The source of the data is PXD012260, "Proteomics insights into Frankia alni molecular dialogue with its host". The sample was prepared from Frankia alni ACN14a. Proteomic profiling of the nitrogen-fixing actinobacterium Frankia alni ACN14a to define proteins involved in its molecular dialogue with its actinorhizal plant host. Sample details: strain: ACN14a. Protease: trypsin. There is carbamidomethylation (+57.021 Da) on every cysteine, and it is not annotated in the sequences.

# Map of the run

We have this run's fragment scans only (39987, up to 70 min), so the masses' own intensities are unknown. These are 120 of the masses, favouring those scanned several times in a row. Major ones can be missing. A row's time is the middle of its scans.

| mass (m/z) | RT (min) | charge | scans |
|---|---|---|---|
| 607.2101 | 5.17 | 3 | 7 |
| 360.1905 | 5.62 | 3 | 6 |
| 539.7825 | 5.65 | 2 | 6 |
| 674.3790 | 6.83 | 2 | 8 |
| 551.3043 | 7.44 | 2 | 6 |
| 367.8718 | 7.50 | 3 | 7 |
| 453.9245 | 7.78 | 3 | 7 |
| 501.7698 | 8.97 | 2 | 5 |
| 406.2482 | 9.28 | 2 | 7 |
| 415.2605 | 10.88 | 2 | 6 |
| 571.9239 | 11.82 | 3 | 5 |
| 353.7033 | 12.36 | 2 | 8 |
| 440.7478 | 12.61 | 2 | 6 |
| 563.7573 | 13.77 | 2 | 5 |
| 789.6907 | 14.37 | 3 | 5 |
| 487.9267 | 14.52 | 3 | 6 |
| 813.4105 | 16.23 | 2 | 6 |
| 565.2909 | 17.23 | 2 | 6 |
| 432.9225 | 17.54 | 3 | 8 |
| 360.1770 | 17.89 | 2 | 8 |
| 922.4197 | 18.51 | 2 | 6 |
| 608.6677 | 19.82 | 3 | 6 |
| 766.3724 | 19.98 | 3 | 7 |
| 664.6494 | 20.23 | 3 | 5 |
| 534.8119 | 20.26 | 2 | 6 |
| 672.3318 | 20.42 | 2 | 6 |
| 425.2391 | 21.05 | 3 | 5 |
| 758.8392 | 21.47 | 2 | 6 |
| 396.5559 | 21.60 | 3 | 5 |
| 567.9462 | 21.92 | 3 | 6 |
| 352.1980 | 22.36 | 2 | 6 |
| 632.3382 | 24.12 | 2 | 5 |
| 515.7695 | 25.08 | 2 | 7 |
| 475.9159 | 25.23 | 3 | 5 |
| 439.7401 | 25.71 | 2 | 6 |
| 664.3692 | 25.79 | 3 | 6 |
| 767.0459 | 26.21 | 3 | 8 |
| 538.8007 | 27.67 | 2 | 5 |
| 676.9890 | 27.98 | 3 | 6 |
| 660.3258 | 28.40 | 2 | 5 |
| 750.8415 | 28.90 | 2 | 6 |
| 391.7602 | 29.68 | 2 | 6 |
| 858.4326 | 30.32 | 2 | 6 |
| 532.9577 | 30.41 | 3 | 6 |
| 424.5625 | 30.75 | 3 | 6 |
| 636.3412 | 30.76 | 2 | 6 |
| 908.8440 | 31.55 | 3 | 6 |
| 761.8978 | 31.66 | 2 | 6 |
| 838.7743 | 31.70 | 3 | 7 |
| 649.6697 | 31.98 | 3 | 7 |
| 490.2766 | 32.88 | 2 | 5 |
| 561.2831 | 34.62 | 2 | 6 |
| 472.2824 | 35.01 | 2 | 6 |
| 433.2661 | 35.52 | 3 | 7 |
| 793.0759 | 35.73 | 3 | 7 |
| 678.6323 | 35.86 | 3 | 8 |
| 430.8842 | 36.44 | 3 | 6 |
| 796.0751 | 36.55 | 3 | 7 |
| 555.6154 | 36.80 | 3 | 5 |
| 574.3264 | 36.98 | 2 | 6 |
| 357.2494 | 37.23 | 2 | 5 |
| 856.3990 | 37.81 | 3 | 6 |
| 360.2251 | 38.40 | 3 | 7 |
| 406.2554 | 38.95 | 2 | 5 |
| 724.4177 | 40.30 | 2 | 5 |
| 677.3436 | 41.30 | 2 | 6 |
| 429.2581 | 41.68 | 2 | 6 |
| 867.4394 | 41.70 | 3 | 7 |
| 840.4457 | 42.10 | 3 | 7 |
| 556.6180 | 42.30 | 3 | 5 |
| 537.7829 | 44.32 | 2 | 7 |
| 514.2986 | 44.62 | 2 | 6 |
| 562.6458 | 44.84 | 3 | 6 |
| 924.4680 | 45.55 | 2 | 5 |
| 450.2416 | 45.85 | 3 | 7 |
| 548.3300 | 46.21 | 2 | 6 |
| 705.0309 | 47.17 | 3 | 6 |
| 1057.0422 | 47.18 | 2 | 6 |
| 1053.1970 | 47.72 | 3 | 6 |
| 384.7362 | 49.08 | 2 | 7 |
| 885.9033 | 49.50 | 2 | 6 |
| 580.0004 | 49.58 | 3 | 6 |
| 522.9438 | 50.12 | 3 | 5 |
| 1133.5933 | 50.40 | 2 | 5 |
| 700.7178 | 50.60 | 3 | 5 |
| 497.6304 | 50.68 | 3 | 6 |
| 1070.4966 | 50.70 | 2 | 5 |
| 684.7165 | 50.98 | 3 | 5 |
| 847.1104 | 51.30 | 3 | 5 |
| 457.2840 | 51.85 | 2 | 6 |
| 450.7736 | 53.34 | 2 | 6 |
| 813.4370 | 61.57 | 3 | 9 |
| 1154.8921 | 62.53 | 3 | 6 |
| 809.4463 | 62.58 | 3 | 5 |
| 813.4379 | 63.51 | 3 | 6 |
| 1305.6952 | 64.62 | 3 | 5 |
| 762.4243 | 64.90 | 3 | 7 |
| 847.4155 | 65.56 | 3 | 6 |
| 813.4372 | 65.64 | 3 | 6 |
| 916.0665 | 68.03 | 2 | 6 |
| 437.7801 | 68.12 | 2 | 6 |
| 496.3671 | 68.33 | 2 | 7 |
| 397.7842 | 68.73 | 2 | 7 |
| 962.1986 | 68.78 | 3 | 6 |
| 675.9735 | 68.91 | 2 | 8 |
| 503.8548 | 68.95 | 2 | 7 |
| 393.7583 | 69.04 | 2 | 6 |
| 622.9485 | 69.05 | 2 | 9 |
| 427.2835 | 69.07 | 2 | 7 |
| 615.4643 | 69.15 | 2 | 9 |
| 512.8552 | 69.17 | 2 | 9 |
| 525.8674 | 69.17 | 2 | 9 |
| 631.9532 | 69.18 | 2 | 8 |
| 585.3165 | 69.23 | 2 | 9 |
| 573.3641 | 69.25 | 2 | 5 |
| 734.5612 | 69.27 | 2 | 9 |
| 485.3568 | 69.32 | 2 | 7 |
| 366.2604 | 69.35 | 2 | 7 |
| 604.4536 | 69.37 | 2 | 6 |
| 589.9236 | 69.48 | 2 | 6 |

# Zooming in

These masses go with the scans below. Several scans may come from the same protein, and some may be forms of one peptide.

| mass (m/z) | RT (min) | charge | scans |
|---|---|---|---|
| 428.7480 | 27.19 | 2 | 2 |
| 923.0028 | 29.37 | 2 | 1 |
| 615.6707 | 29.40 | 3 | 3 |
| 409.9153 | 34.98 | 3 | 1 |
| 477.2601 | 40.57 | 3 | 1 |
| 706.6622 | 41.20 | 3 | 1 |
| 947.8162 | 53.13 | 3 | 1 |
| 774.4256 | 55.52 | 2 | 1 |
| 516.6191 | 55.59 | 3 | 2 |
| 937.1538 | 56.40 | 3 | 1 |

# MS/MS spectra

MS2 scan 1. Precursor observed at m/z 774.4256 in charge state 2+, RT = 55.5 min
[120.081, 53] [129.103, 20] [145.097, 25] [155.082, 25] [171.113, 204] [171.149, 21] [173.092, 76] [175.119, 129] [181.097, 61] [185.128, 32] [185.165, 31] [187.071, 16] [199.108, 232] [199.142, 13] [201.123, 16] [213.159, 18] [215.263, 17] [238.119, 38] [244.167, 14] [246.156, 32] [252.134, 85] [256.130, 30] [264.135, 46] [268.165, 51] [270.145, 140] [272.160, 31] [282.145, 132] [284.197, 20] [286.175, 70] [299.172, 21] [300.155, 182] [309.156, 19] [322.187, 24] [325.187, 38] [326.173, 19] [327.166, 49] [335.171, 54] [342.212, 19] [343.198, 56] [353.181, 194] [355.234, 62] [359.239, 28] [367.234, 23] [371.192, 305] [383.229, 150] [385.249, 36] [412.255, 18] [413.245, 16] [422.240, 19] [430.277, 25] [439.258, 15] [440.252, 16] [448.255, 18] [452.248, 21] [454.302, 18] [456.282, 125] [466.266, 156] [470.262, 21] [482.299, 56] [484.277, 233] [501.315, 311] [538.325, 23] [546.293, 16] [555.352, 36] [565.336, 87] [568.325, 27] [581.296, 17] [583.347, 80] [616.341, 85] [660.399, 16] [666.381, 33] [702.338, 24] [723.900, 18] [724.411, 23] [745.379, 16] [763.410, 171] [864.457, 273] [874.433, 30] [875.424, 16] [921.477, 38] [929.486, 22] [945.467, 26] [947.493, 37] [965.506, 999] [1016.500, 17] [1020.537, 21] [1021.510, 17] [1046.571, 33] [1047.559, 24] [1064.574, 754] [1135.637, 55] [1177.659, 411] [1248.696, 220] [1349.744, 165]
Match: TPTALVTTFDAALAR, probability 99%
From: Peptide deformylase (def, Q0RM09)
Annotation: imm. F 120.081 | TA-CO internal 145.097 | TA-H2O internal 155.082 | a2 171.113 | TA internal 173.092 | y1 175.119 | b2-H2O 181.097 | AL internal 185.128 | LV-CO internal 185.165 | DA internal 187.071 | b2 199.108 | VT internal 201.123 | LV internal 213.159 | y2 246.156 | PTA-H2O internal 252.134 | TAL-H2O internal 268.165 | PTA internal 270.145 | a3 272.160 | b3-H2O 282.145 | ALV internal 284.197 | TAL internal 286.175 | b3 300.155 | y3-NH3 342.212 | a4 343.198 | b4-H2O 353.181 | y3 359.239 | b4 371.192 | PTAL internal 383.229 | y4 430.277 | a5 456.282 | b5-H2O 466.266 | PTALV internal 482.299 | b5 484.277 | y5 501.315 | a6 555.352 | b6-H2O 565.336 | b6 583.347 | y6 616.341 | b7-H2O 666.381 | y14++ 723.900 | y7 763.410 | y8 864.457 | y9-H2O 947.493 | y9 965.506 | y10-H2O 1046.571 | y10 1064.574 | y11 1177.659 | y12 1248.696 | y13 1349.744

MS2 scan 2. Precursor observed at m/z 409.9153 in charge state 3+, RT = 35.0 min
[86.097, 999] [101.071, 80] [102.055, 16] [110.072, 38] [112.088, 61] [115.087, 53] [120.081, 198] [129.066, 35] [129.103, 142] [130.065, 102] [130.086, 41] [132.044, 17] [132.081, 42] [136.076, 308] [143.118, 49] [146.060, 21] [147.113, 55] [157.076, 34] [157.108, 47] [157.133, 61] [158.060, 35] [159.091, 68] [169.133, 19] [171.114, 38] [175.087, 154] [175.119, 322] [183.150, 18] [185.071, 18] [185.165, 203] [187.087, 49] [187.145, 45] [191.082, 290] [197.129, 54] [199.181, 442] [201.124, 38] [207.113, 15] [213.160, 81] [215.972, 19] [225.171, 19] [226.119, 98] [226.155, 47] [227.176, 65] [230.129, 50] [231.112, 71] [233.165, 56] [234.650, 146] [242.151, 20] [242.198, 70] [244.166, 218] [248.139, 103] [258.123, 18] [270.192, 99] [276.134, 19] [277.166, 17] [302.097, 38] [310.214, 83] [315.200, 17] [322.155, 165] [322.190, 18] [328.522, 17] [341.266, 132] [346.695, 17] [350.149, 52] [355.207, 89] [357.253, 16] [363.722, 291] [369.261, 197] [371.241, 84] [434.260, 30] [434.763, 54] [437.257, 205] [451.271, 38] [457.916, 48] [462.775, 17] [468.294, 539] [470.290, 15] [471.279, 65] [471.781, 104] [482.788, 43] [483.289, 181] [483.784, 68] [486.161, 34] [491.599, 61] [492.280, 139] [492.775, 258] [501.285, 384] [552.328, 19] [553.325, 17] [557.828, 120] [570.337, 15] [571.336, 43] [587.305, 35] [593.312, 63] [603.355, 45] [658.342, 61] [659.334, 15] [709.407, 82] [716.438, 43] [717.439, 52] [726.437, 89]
Match: LIQFPQAVRR, probability 99%
From: Glutamate permease (gltK, Q0RDW8)
Annotation: imm. L/I 86.097 | imm. Q 101.071 | imm. R-NH3 112.088 | imm. F 120.081 | y1-H2O 157.108 | y1 175.119 | a2 199.181 | b2 227.176 | y5++ 315.200 | y6-NH3++ 355.207 | y6++ 363.722 | y7++ 437.257 | y8-NH3++ 492.775 | y8++ 501.285 | PQAVR internal 552.328 | y9++ 557.828 | b6-H2O 709.407 | y6 726.437

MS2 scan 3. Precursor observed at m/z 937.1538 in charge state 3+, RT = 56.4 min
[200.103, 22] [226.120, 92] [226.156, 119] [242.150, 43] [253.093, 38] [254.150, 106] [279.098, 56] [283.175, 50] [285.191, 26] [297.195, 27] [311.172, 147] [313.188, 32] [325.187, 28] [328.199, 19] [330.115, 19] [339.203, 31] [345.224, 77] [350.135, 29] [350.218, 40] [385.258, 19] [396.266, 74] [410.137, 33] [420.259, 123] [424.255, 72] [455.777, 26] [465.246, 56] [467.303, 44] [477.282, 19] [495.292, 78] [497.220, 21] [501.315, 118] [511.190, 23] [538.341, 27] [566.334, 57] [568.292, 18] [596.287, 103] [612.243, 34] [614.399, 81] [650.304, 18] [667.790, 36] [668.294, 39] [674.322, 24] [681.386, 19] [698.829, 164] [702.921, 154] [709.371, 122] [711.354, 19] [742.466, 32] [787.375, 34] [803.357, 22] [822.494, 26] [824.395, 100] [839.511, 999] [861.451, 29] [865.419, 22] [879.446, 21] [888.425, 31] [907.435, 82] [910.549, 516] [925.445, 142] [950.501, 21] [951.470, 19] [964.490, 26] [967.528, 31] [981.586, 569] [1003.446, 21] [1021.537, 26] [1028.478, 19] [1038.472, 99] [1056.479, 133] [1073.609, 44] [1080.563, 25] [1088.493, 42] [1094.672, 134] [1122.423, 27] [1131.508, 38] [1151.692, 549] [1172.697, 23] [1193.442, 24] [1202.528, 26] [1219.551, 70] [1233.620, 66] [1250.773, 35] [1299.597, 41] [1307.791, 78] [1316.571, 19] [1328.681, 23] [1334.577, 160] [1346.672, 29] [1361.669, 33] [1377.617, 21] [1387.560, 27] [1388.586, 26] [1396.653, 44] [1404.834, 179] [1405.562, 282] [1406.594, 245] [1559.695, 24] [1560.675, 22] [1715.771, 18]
Match: LVHDMIDTMYDAPGVGLAAPQIGVGLR, probability 99%
From: Peptide deformylase (def, Q0RM09)
Annotation: PQ internal 226.120 | QI internal 242.150 | HD internal 253.093 | PGV internal 254.150 | YD internal 279.098 | PGVG internal 311.172 | GLAA internal 313.188 | APGV internal 325.187 | y3-NH3 328.199 | PQI internal 339.203 | y3 345.224 | YDA internal 350.135 | b3 350.218 | MYD internal 410.137 | y8++ 420.259 | PGVGL internal 424.255 | y9++ 455.777 | b4 465.246 | PQIGV internal 495.292 | HDMI internal 497.220 | y5 501.315 | DTMY internal 511.190 | a5 568.292 | b5 596.287 | y6 614.399 | b11++ 667.790 | b11++ iso1 668.294 | y15++ 702.921 | b6 709.371 | b7 824.395 | y8 839.511 | b8-H2O 907.435 | y9 910.549 | b8 925.445 | y10 981.586 | b9-H2O 1038.472 | b9 1056.479 | y11 1094.672 | y12 1151.692 | b10 1219.551 | y14 1307.791 | b11-H2O 1316.571 | b11 1334.577 | y15 1404.834 | b14 1559.695 | b16 1715.771

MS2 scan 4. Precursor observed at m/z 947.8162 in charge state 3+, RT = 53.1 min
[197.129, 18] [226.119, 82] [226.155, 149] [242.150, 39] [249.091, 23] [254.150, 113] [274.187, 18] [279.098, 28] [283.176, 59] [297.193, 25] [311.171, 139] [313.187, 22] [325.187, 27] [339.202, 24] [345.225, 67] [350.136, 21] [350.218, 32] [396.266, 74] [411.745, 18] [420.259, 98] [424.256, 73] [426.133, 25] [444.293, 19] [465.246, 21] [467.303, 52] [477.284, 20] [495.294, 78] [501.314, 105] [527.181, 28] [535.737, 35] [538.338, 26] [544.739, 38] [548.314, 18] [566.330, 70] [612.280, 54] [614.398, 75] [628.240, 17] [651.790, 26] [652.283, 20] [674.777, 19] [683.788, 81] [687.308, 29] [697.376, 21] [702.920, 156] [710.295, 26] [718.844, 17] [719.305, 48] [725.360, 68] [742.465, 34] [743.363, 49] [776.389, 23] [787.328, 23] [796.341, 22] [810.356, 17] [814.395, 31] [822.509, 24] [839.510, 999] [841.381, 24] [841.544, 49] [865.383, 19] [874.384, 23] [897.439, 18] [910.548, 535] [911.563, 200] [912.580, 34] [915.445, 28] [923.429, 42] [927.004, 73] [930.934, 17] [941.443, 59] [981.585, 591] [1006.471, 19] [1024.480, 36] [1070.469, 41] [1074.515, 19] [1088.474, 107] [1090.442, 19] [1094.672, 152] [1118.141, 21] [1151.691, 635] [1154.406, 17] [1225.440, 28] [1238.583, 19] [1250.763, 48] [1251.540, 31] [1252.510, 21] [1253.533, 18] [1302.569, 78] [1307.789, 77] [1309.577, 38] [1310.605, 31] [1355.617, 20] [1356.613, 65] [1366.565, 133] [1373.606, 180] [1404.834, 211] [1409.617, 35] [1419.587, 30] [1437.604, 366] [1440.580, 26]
Compared with scan 3, this peptide measures about 31.99 Da heavier. Shared peaks include that scan's y8++, y9, y10, y11, y12, y14, y15 and y15++. Shifted by that mass, divided by the ion's charge: that scan's b9 to 1088.474, b10 to 1251.540, b11 to 1366.565, b11++ to 683.788.
Match: LVHDM[Oxidation]IDTM[Oxidation]YDAPGVGLAAPQIGVGLR, probability 99%
From: Peptide deformylase (def, Q0RM09)
Annotation: PQ internal 226.119 | QI internal 242.150 | TM[Oxidation] internal 249.091 | PGV internal 254.150 | YD internal 279.098 | PGVG internal 311.171 | GLAA internal 313.187 | APGV internal 325.187 | PQI internal 339.202 | y3 345.225 | YDA internal 350.136 | b3 350.218 | y8-NH3++ 411.745 | y8++ 420.259 | PGVGL internal 424.256 | M[Oxidation]YD internal 426.133 | y4 444.293 | b4 465.246 | PQIGV internal 495.294 | y5 501.314 | DTM[Oxidation]Y internal 527.181 | b9-H2O++ 535.737 | b9++ 544.739 | b5 612.280 | y6 614.398 | b11-H2O++ 674.777 | b11++ 683.788 | y15++ 702.920 | b12-H2O++ 710.295 | b12++ 719.305 | b6 725.360 | b7-CH4SO 776.389 | b14++ 796.341 | y8 839.510 | b16-H2O++ 865.383 | b16++ 874.384 | y9 910.548 | b8-H2O 923.429 | b17++ 930.934 | b8 941.443 | y10 981.585 | b9-CH4SO 1024.480 | b9-H2O 1070.469 | b9 1088.474 | y11 1094.672 | y12 1151.691 | y13 1250.763 | b10 1251.540 | b11-CH4SO 1302.569 | y14 1307.789 | b11 1366.565 | b12-CH4SO 1373.606 | y15 1404.834 | a12 1409.617 | b12-H2O 1419.587 | b12 1437.604

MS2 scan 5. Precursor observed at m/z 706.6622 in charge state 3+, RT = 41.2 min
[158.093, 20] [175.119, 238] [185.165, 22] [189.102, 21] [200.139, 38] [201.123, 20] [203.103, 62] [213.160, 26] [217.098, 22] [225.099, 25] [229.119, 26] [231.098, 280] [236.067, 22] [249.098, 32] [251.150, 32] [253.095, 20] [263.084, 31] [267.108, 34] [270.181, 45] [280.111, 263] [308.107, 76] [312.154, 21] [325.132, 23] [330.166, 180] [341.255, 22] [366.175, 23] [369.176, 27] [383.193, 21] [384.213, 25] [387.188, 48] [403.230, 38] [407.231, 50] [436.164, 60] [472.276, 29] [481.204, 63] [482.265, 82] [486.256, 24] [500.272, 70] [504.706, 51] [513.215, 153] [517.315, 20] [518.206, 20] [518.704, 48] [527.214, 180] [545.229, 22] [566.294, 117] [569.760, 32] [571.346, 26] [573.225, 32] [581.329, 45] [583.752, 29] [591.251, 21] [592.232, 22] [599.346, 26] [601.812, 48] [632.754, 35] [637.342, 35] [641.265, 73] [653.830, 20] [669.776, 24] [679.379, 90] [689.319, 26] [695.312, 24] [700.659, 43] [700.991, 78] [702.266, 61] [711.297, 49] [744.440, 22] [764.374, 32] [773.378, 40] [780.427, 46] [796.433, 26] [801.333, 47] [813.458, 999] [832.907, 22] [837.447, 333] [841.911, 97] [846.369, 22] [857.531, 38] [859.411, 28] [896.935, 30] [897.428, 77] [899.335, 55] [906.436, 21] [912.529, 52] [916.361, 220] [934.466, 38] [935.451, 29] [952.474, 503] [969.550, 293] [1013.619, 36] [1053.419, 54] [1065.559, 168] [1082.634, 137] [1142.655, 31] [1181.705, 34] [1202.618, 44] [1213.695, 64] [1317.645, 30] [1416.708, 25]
Match: CFQHEVDHLDGTLYLDR, probability 99%
From: Peptide deformylase (def, Q0RM09)
Annotation: y1-NH3 158.093 | y1 175.119 | EV-CO internal 201.123 | DH-CO internal 225.099 | EV internal 229.119 | HE-H2O internal 249.098 | HL internal 251.150 | DH internal 253.095 | HE internal 267.108 | a2 280.111 | b2 308.107 | HEV internal 366.175 | LDGT internal 387.188 | y3 403.230 | b3 436.164 | HEVD internal 481.204 | b8-H2O++ 518.206 | b8-NH3++ 518.704 | b8++ 527.214 | a4 545.229 | y4 566.294 | b4 573.225 | b9++ 583.752 | y10++ 601.812 | b10-NH3++ 632.754 | b10++ 641.265 | b11++ 669.776 | y5 679.379 | precursor-H2O+++ 700.659 | precursor-NH3+++ 700.991 | b5 702.266 | b12-H2O++ 711.297 | y13-H2O++ 764.374 | y13++ 773.378 | y6 780.427 | b6 801.333 | y14-H2O++ 832.907 | y7 837.447 | y14++ 841.911 | y15-H2O++ 896.935 | y15-NH3++ 897.428 | b7-NH3 899.335 | b7 916.361 | y8-H2O 934.466 | y8-NH3 935.451 | y8 952.474 | b8 1053.419 | y9 1065.559 | y10 1202.618 | y11 1317.645 | y12 1416.708
Probable co-eluting peptide: AKAEGVLFSLHLK (2+), giving b2 200.139 | y6 744.440 | y9 1013.619 | y10 1142.655 | y11 1213.695

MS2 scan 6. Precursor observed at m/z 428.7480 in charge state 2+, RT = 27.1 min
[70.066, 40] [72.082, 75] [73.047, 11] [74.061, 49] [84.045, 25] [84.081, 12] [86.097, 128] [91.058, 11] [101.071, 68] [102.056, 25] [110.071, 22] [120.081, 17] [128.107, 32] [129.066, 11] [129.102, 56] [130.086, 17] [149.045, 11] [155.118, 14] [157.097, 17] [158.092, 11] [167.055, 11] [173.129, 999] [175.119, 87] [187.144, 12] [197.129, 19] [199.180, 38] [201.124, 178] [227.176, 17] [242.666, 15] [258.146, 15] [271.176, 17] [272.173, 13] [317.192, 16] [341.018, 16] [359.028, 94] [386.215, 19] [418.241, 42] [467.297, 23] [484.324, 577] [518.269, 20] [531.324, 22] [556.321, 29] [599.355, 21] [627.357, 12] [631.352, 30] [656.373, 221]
Match: TVGDPVLR, probability 99%
From: Peptide deformylase (def, Q0RM09)
Annotation: imm. P 70.066 | imm. V 72.082 | a1 74.061 | imm. L/I 86.097 | VG-CO internal 129.102 | VG internal 157.097 | y1-NH3 158.092 | a2 173.129 | y1 175.119 | PV internal 197.129 | b2 201.124 | y4++ 242.666 | b3 258.146 | y2-NH3 271.176 | y4-NH3 467.297 | y4 484.324 | y5 599.355 | y6 656.373

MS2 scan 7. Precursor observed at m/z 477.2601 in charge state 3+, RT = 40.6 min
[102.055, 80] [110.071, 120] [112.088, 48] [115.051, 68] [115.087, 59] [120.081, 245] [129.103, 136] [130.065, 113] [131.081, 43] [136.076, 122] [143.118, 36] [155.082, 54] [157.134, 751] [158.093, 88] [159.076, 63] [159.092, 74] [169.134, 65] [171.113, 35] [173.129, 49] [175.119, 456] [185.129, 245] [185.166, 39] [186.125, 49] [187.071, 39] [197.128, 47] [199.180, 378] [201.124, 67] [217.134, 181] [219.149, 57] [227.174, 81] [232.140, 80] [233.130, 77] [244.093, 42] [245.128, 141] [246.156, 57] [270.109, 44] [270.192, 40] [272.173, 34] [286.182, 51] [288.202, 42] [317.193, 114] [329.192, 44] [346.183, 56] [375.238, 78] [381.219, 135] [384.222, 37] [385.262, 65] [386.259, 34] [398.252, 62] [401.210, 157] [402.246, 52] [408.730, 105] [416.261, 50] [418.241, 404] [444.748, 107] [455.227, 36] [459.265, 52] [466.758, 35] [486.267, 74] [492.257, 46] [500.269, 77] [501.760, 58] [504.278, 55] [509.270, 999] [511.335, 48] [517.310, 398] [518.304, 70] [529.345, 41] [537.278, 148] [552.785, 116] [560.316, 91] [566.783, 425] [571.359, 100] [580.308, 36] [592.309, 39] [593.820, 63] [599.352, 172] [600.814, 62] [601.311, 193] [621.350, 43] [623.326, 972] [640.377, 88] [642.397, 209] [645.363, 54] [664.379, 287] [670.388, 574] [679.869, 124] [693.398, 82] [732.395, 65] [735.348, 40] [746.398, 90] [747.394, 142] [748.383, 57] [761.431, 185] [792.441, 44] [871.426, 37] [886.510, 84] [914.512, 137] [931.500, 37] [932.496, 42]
Match: ALLDERVEESLR, probability 99%
From: High-affinity phosphate transport protein (ABC superfamily, atp_bind) (pstB, Q0RBM9)
Annotation: imm. E 102.055 | imm. R-NH3 112.088 | a2 157.134 | y1-NH3 158.093 | y1 175.119 | b2 185.129 | y2 288.202 | y3 375.238 | y7++ 444.748 | y4-H2O 486.267 | y8-H2O++ 500.269 | y4 504.278 | y8++ 509.270 | y9++ 566.783 | y10++ 623.326 | y11++ 679.869 | y6 732.395
Probable co-eluting peptide: LRESLAPFVTAAR (3+), giving y2 246.156 | b2 270.192 | y3 317.193 | y4 418.241 | y5 517.310 | b5 599.352 | y6 664.379 | b6 670.388 | y7 761.431 | b8 914.512

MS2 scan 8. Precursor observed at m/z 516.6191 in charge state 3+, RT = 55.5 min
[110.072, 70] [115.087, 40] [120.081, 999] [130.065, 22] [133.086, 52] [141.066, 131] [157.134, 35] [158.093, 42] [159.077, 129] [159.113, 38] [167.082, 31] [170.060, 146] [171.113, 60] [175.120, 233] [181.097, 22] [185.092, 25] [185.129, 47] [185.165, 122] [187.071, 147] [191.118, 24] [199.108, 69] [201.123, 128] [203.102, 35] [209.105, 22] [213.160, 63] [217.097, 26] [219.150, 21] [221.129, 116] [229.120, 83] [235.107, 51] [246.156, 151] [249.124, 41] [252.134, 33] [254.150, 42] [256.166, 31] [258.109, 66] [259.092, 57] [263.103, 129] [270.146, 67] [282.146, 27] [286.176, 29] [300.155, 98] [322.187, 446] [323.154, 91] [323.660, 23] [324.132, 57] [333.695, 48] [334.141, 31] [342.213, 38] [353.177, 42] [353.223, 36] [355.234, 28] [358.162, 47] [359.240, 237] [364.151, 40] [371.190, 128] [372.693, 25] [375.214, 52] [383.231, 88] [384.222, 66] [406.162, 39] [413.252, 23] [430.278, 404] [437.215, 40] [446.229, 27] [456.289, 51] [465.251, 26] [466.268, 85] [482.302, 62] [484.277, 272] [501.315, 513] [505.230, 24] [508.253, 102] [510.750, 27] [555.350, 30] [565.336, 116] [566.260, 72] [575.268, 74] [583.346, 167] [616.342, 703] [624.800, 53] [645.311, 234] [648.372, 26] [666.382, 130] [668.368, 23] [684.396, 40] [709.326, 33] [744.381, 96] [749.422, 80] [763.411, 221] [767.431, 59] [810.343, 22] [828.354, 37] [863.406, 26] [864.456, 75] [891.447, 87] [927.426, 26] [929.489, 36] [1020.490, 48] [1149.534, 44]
Same neutral mass as scan 1, at another charge and at about the same time. Recurring here: scan 1's y1, y2, y3, y4, y5, y6, y7 and y8.
Match: TPTALVTTFDAALAR, probability 99%
From: Peptide deformylase (def, Q0RM09)
Annotation: imm. F 120.081 | AL-CO internal 157.134 | y1-NH3 158.093 | DA-CO internal 159.077 | a2 171.113 | y1 175.120 | b2-H2O 181.097 | TT-H2O internal 185.092 | AL internal 185.129 | LV-CO internal 185.165 | DA internal 187.071 | b2 199.108 | VT internal 201.123 | TT internal 203.102 | LV internal 213.160 | TF-CO internal 221.129 | FD-CO internal 235.107 | y2 246.156 | TF internal 249.124 | PTA-H2O internal 252.134 | AAL internal 256.166 | DAA internal 258.109 | FD internal 263.103 | PTA internal 270.146 | b3-H2O 282.146 | TAL internal 286.176 | b3 300.155 | FDA internal 334.141 | y3-NH3 342.213 | y3 359.240 | TFD internal 364.151 | b4 371.190 | PTAL internal 383.231 | y4-NH3 413.252 | y4 430.278 | b5-H2O 466.268 | b5 484.277 | y5 501.315 | a6 555.350 | b6-H2O 565.336 | b6 583.346 | y6 616.342 | b7-H2O 666.382 | b7 684.396 | y7 763.411 | b8-H2O 767.431 | y8 864.456

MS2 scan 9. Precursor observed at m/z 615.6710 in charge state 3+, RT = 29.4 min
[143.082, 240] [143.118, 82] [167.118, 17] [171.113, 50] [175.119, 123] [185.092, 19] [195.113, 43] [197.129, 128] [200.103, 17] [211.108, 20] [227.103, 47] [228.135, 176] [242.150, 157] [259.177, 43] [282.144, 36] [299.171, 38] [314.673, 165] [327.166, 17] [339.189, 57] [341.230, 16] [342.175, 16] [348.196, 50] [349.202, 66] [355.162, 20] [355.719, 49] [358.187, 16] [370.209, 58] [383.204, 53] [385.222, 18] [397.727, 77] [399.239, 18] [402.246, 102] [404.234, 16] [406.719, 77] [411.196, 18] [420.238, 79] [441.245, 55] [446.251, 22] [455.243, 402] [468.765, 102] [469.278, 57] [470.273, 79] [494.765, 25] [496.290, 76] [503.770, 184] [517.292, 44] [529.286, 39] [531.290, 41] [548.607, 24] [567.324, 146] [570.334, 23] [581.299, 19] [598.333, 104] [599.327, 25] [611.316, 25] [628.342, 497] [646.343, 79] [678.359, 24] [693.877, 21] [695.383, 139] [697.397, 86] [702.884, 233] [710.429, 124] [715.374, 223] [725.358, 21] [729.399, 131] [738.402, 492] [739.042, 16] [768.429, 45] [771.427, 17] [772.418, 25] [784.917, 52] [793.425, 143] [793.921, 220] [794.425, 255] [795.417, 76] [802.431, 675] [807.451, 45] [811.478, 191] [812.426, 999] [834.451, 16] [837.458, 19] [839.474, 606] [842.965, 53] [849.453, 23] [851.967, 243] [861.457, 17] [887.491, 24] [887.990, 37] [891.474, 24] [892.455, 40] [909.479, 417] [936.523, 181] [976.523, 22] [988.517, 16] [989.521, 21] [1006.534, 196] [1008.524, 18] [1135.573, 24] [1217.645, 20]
Match: AAVQALREPPPSPEQVR, probability 99%
From: Peptide deformylase (def, Q0RM09)
Annotation: b2 143.082 | AV-CO internal 143.118 | PP-CO internal 167.118 | AV internal 171.113 | y1 175.119 | PS internal 185.092 | PP internal 195.113 | QA internal 200.103 | EP internal 227.103 | VQ internal 228.135 | b3 242.150 | PPS internal 282.144 | AVQ internal 299.171 | y5++ 314.673 | ALR internal 341.230 | PEQ internal 355.162 | b7++ 355.719 | y6++ 358.187 | b4 370.209 | REP internal 383.204 | y3-NH3 385.222 | y3 402.246 | y7++ 406.719 | b8++ 420.238 | b5 441.245 | y8++ 455.243 | b9++ 468.765 | ALRE internal 470.273 | y9-H2O++ 494.765 | LREP internal 496.290 | y9++ 503.770 | b10++ 517.292 | y4 531.290 | y5-NH3 611.316 | y5 628.342 | y11++ 646.343 | y12-H2O++ 693.877 | y12++ 702.884 | b7 710.429 | y6 715.374 | y13-H2O++ 729.399 | y13++ 738.402 | y14-H2O++ 793.425 | y14-NH3++ 793.921 | y14-NH3++ iso1 794.425 | y14++ 802.431 | a8 811.478 | y7 812.426 | b8 839.474 | y15-H2O++ 842.965 | y15++ 851.967 | y16++ 887.491 | y16++ iso1 887.990 | y8-H2O 891.474 | y8-NH3 892.455 | y8 909.479 | b9 936.523 | y9-H2O 988.517 | y9 1006.534 | y10 1135.573

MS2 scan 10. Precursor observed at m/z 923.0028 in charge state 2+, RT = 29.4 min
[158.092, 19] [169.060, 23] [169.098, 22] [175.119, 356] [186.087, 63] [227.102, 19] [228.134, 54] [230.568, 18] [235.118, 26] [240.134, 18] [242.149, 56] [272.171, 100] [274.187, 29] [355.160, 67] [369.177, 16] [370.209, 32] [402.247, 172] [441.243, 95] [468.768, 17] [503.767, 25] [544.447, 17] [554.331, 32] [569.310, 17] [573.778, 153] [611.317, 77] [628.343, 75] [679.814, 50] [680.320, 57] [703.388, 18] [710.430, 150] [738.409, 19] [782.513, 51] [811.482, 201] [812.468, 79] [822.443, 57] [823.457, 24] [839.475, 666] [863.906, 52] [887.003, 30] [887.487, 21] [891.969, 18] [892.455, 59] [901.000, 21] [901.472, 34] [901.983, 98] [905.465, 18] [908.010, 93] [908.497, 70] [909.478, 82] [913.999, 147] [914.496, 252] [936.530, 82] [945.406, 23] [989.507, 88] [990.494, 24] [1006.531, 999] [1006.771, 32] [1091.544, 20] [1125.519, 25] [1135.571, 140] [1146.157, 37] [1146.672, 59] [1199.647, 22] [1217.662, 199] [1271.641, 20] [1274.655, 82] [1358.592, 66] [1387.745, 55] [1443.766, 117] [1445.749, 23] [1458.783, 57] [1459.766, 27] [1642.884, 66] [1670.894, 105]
Same neutral mass as scan 9, at another charge and at about the same time. Recurring here: that scan's y3, y5, y8, y9, y9++, y10, y13++ and y16++.
Match: AAVQALREPPPSPEQVR, probability 99%
From: Peptide deformylase (def, Q0RM09)
Annotation: y1-NH3 158.092 | y1 175.119 | EP internal 227.102 | VQ internal 228.134 | b3 242.149 | y2 274.187 | PEQ internal 355.160 | b4 370.209 | y3 402.247 | b5 441.243 | b9++ 468.768 | y9++ 503.767 | b6 554.331 | y5-NH3 611.317 | y5 628.343 | b7 710.430 | y13++ 738.409 | a8 811.482 | b8-NH3 822.443 | b8 839.475 | y16++ 887.487 | y8-NH3 892.455 | y8 909.478 | precursor-H2O++ 913.999 | precursor-NH3++ 914.496 | b9 936.530 | y9-NH3 989.507 | y9 1006.531 | y10 1135.571 | b12-H2O 1199.647 | b12 1217.662 | y11-NH3 1274.655 | y12-NH3 1387.745 | b14 1443.766 | y13-NH3 1458.783 | a16 1642.884 | b16 1670.894

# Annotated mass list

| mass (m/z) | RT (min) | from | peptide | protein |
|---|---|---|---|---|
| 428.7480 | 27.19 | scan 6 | TVGDPVLR | def |
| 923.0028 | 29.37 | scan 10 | AAVQALREPPPSPEQVR | def |
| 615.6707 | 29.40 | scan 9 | AAVQALREPPPSPEQVR | def |
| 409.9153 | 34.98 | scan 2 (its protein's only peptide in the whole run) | LIQFPQAVRR | gltK (rests on one peptide) |
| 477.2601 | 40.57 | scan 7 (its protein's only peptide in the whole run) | ALLDERVEESLR | pstB (rests on one peptide) |
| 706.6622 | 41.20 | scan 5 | CFQHEVDHLDGTLYLDR | def |
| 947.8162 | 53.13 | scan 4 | LVHDM[Oxidation]IDTM[Oxidation]YDAPGVGLAAPQIGVGLR | def |
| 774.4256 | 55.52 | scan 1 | TPTALVTTFDAALAR | def |
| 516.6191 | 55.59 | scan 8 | TPTALVTTFDAALAR | def |
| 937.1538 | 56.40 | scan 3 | LVHDMIDTMYDAPGVGLAAPQIGVGLR | def |

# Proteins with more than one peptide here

- Scans 1, 3, 4, 5, 6, 8, 9 and 10: 5 peptides of Peptide deformylase (def, Q0RM09). These scans cover residues 6-55, 136-152 and 160-176 of its 190 residues.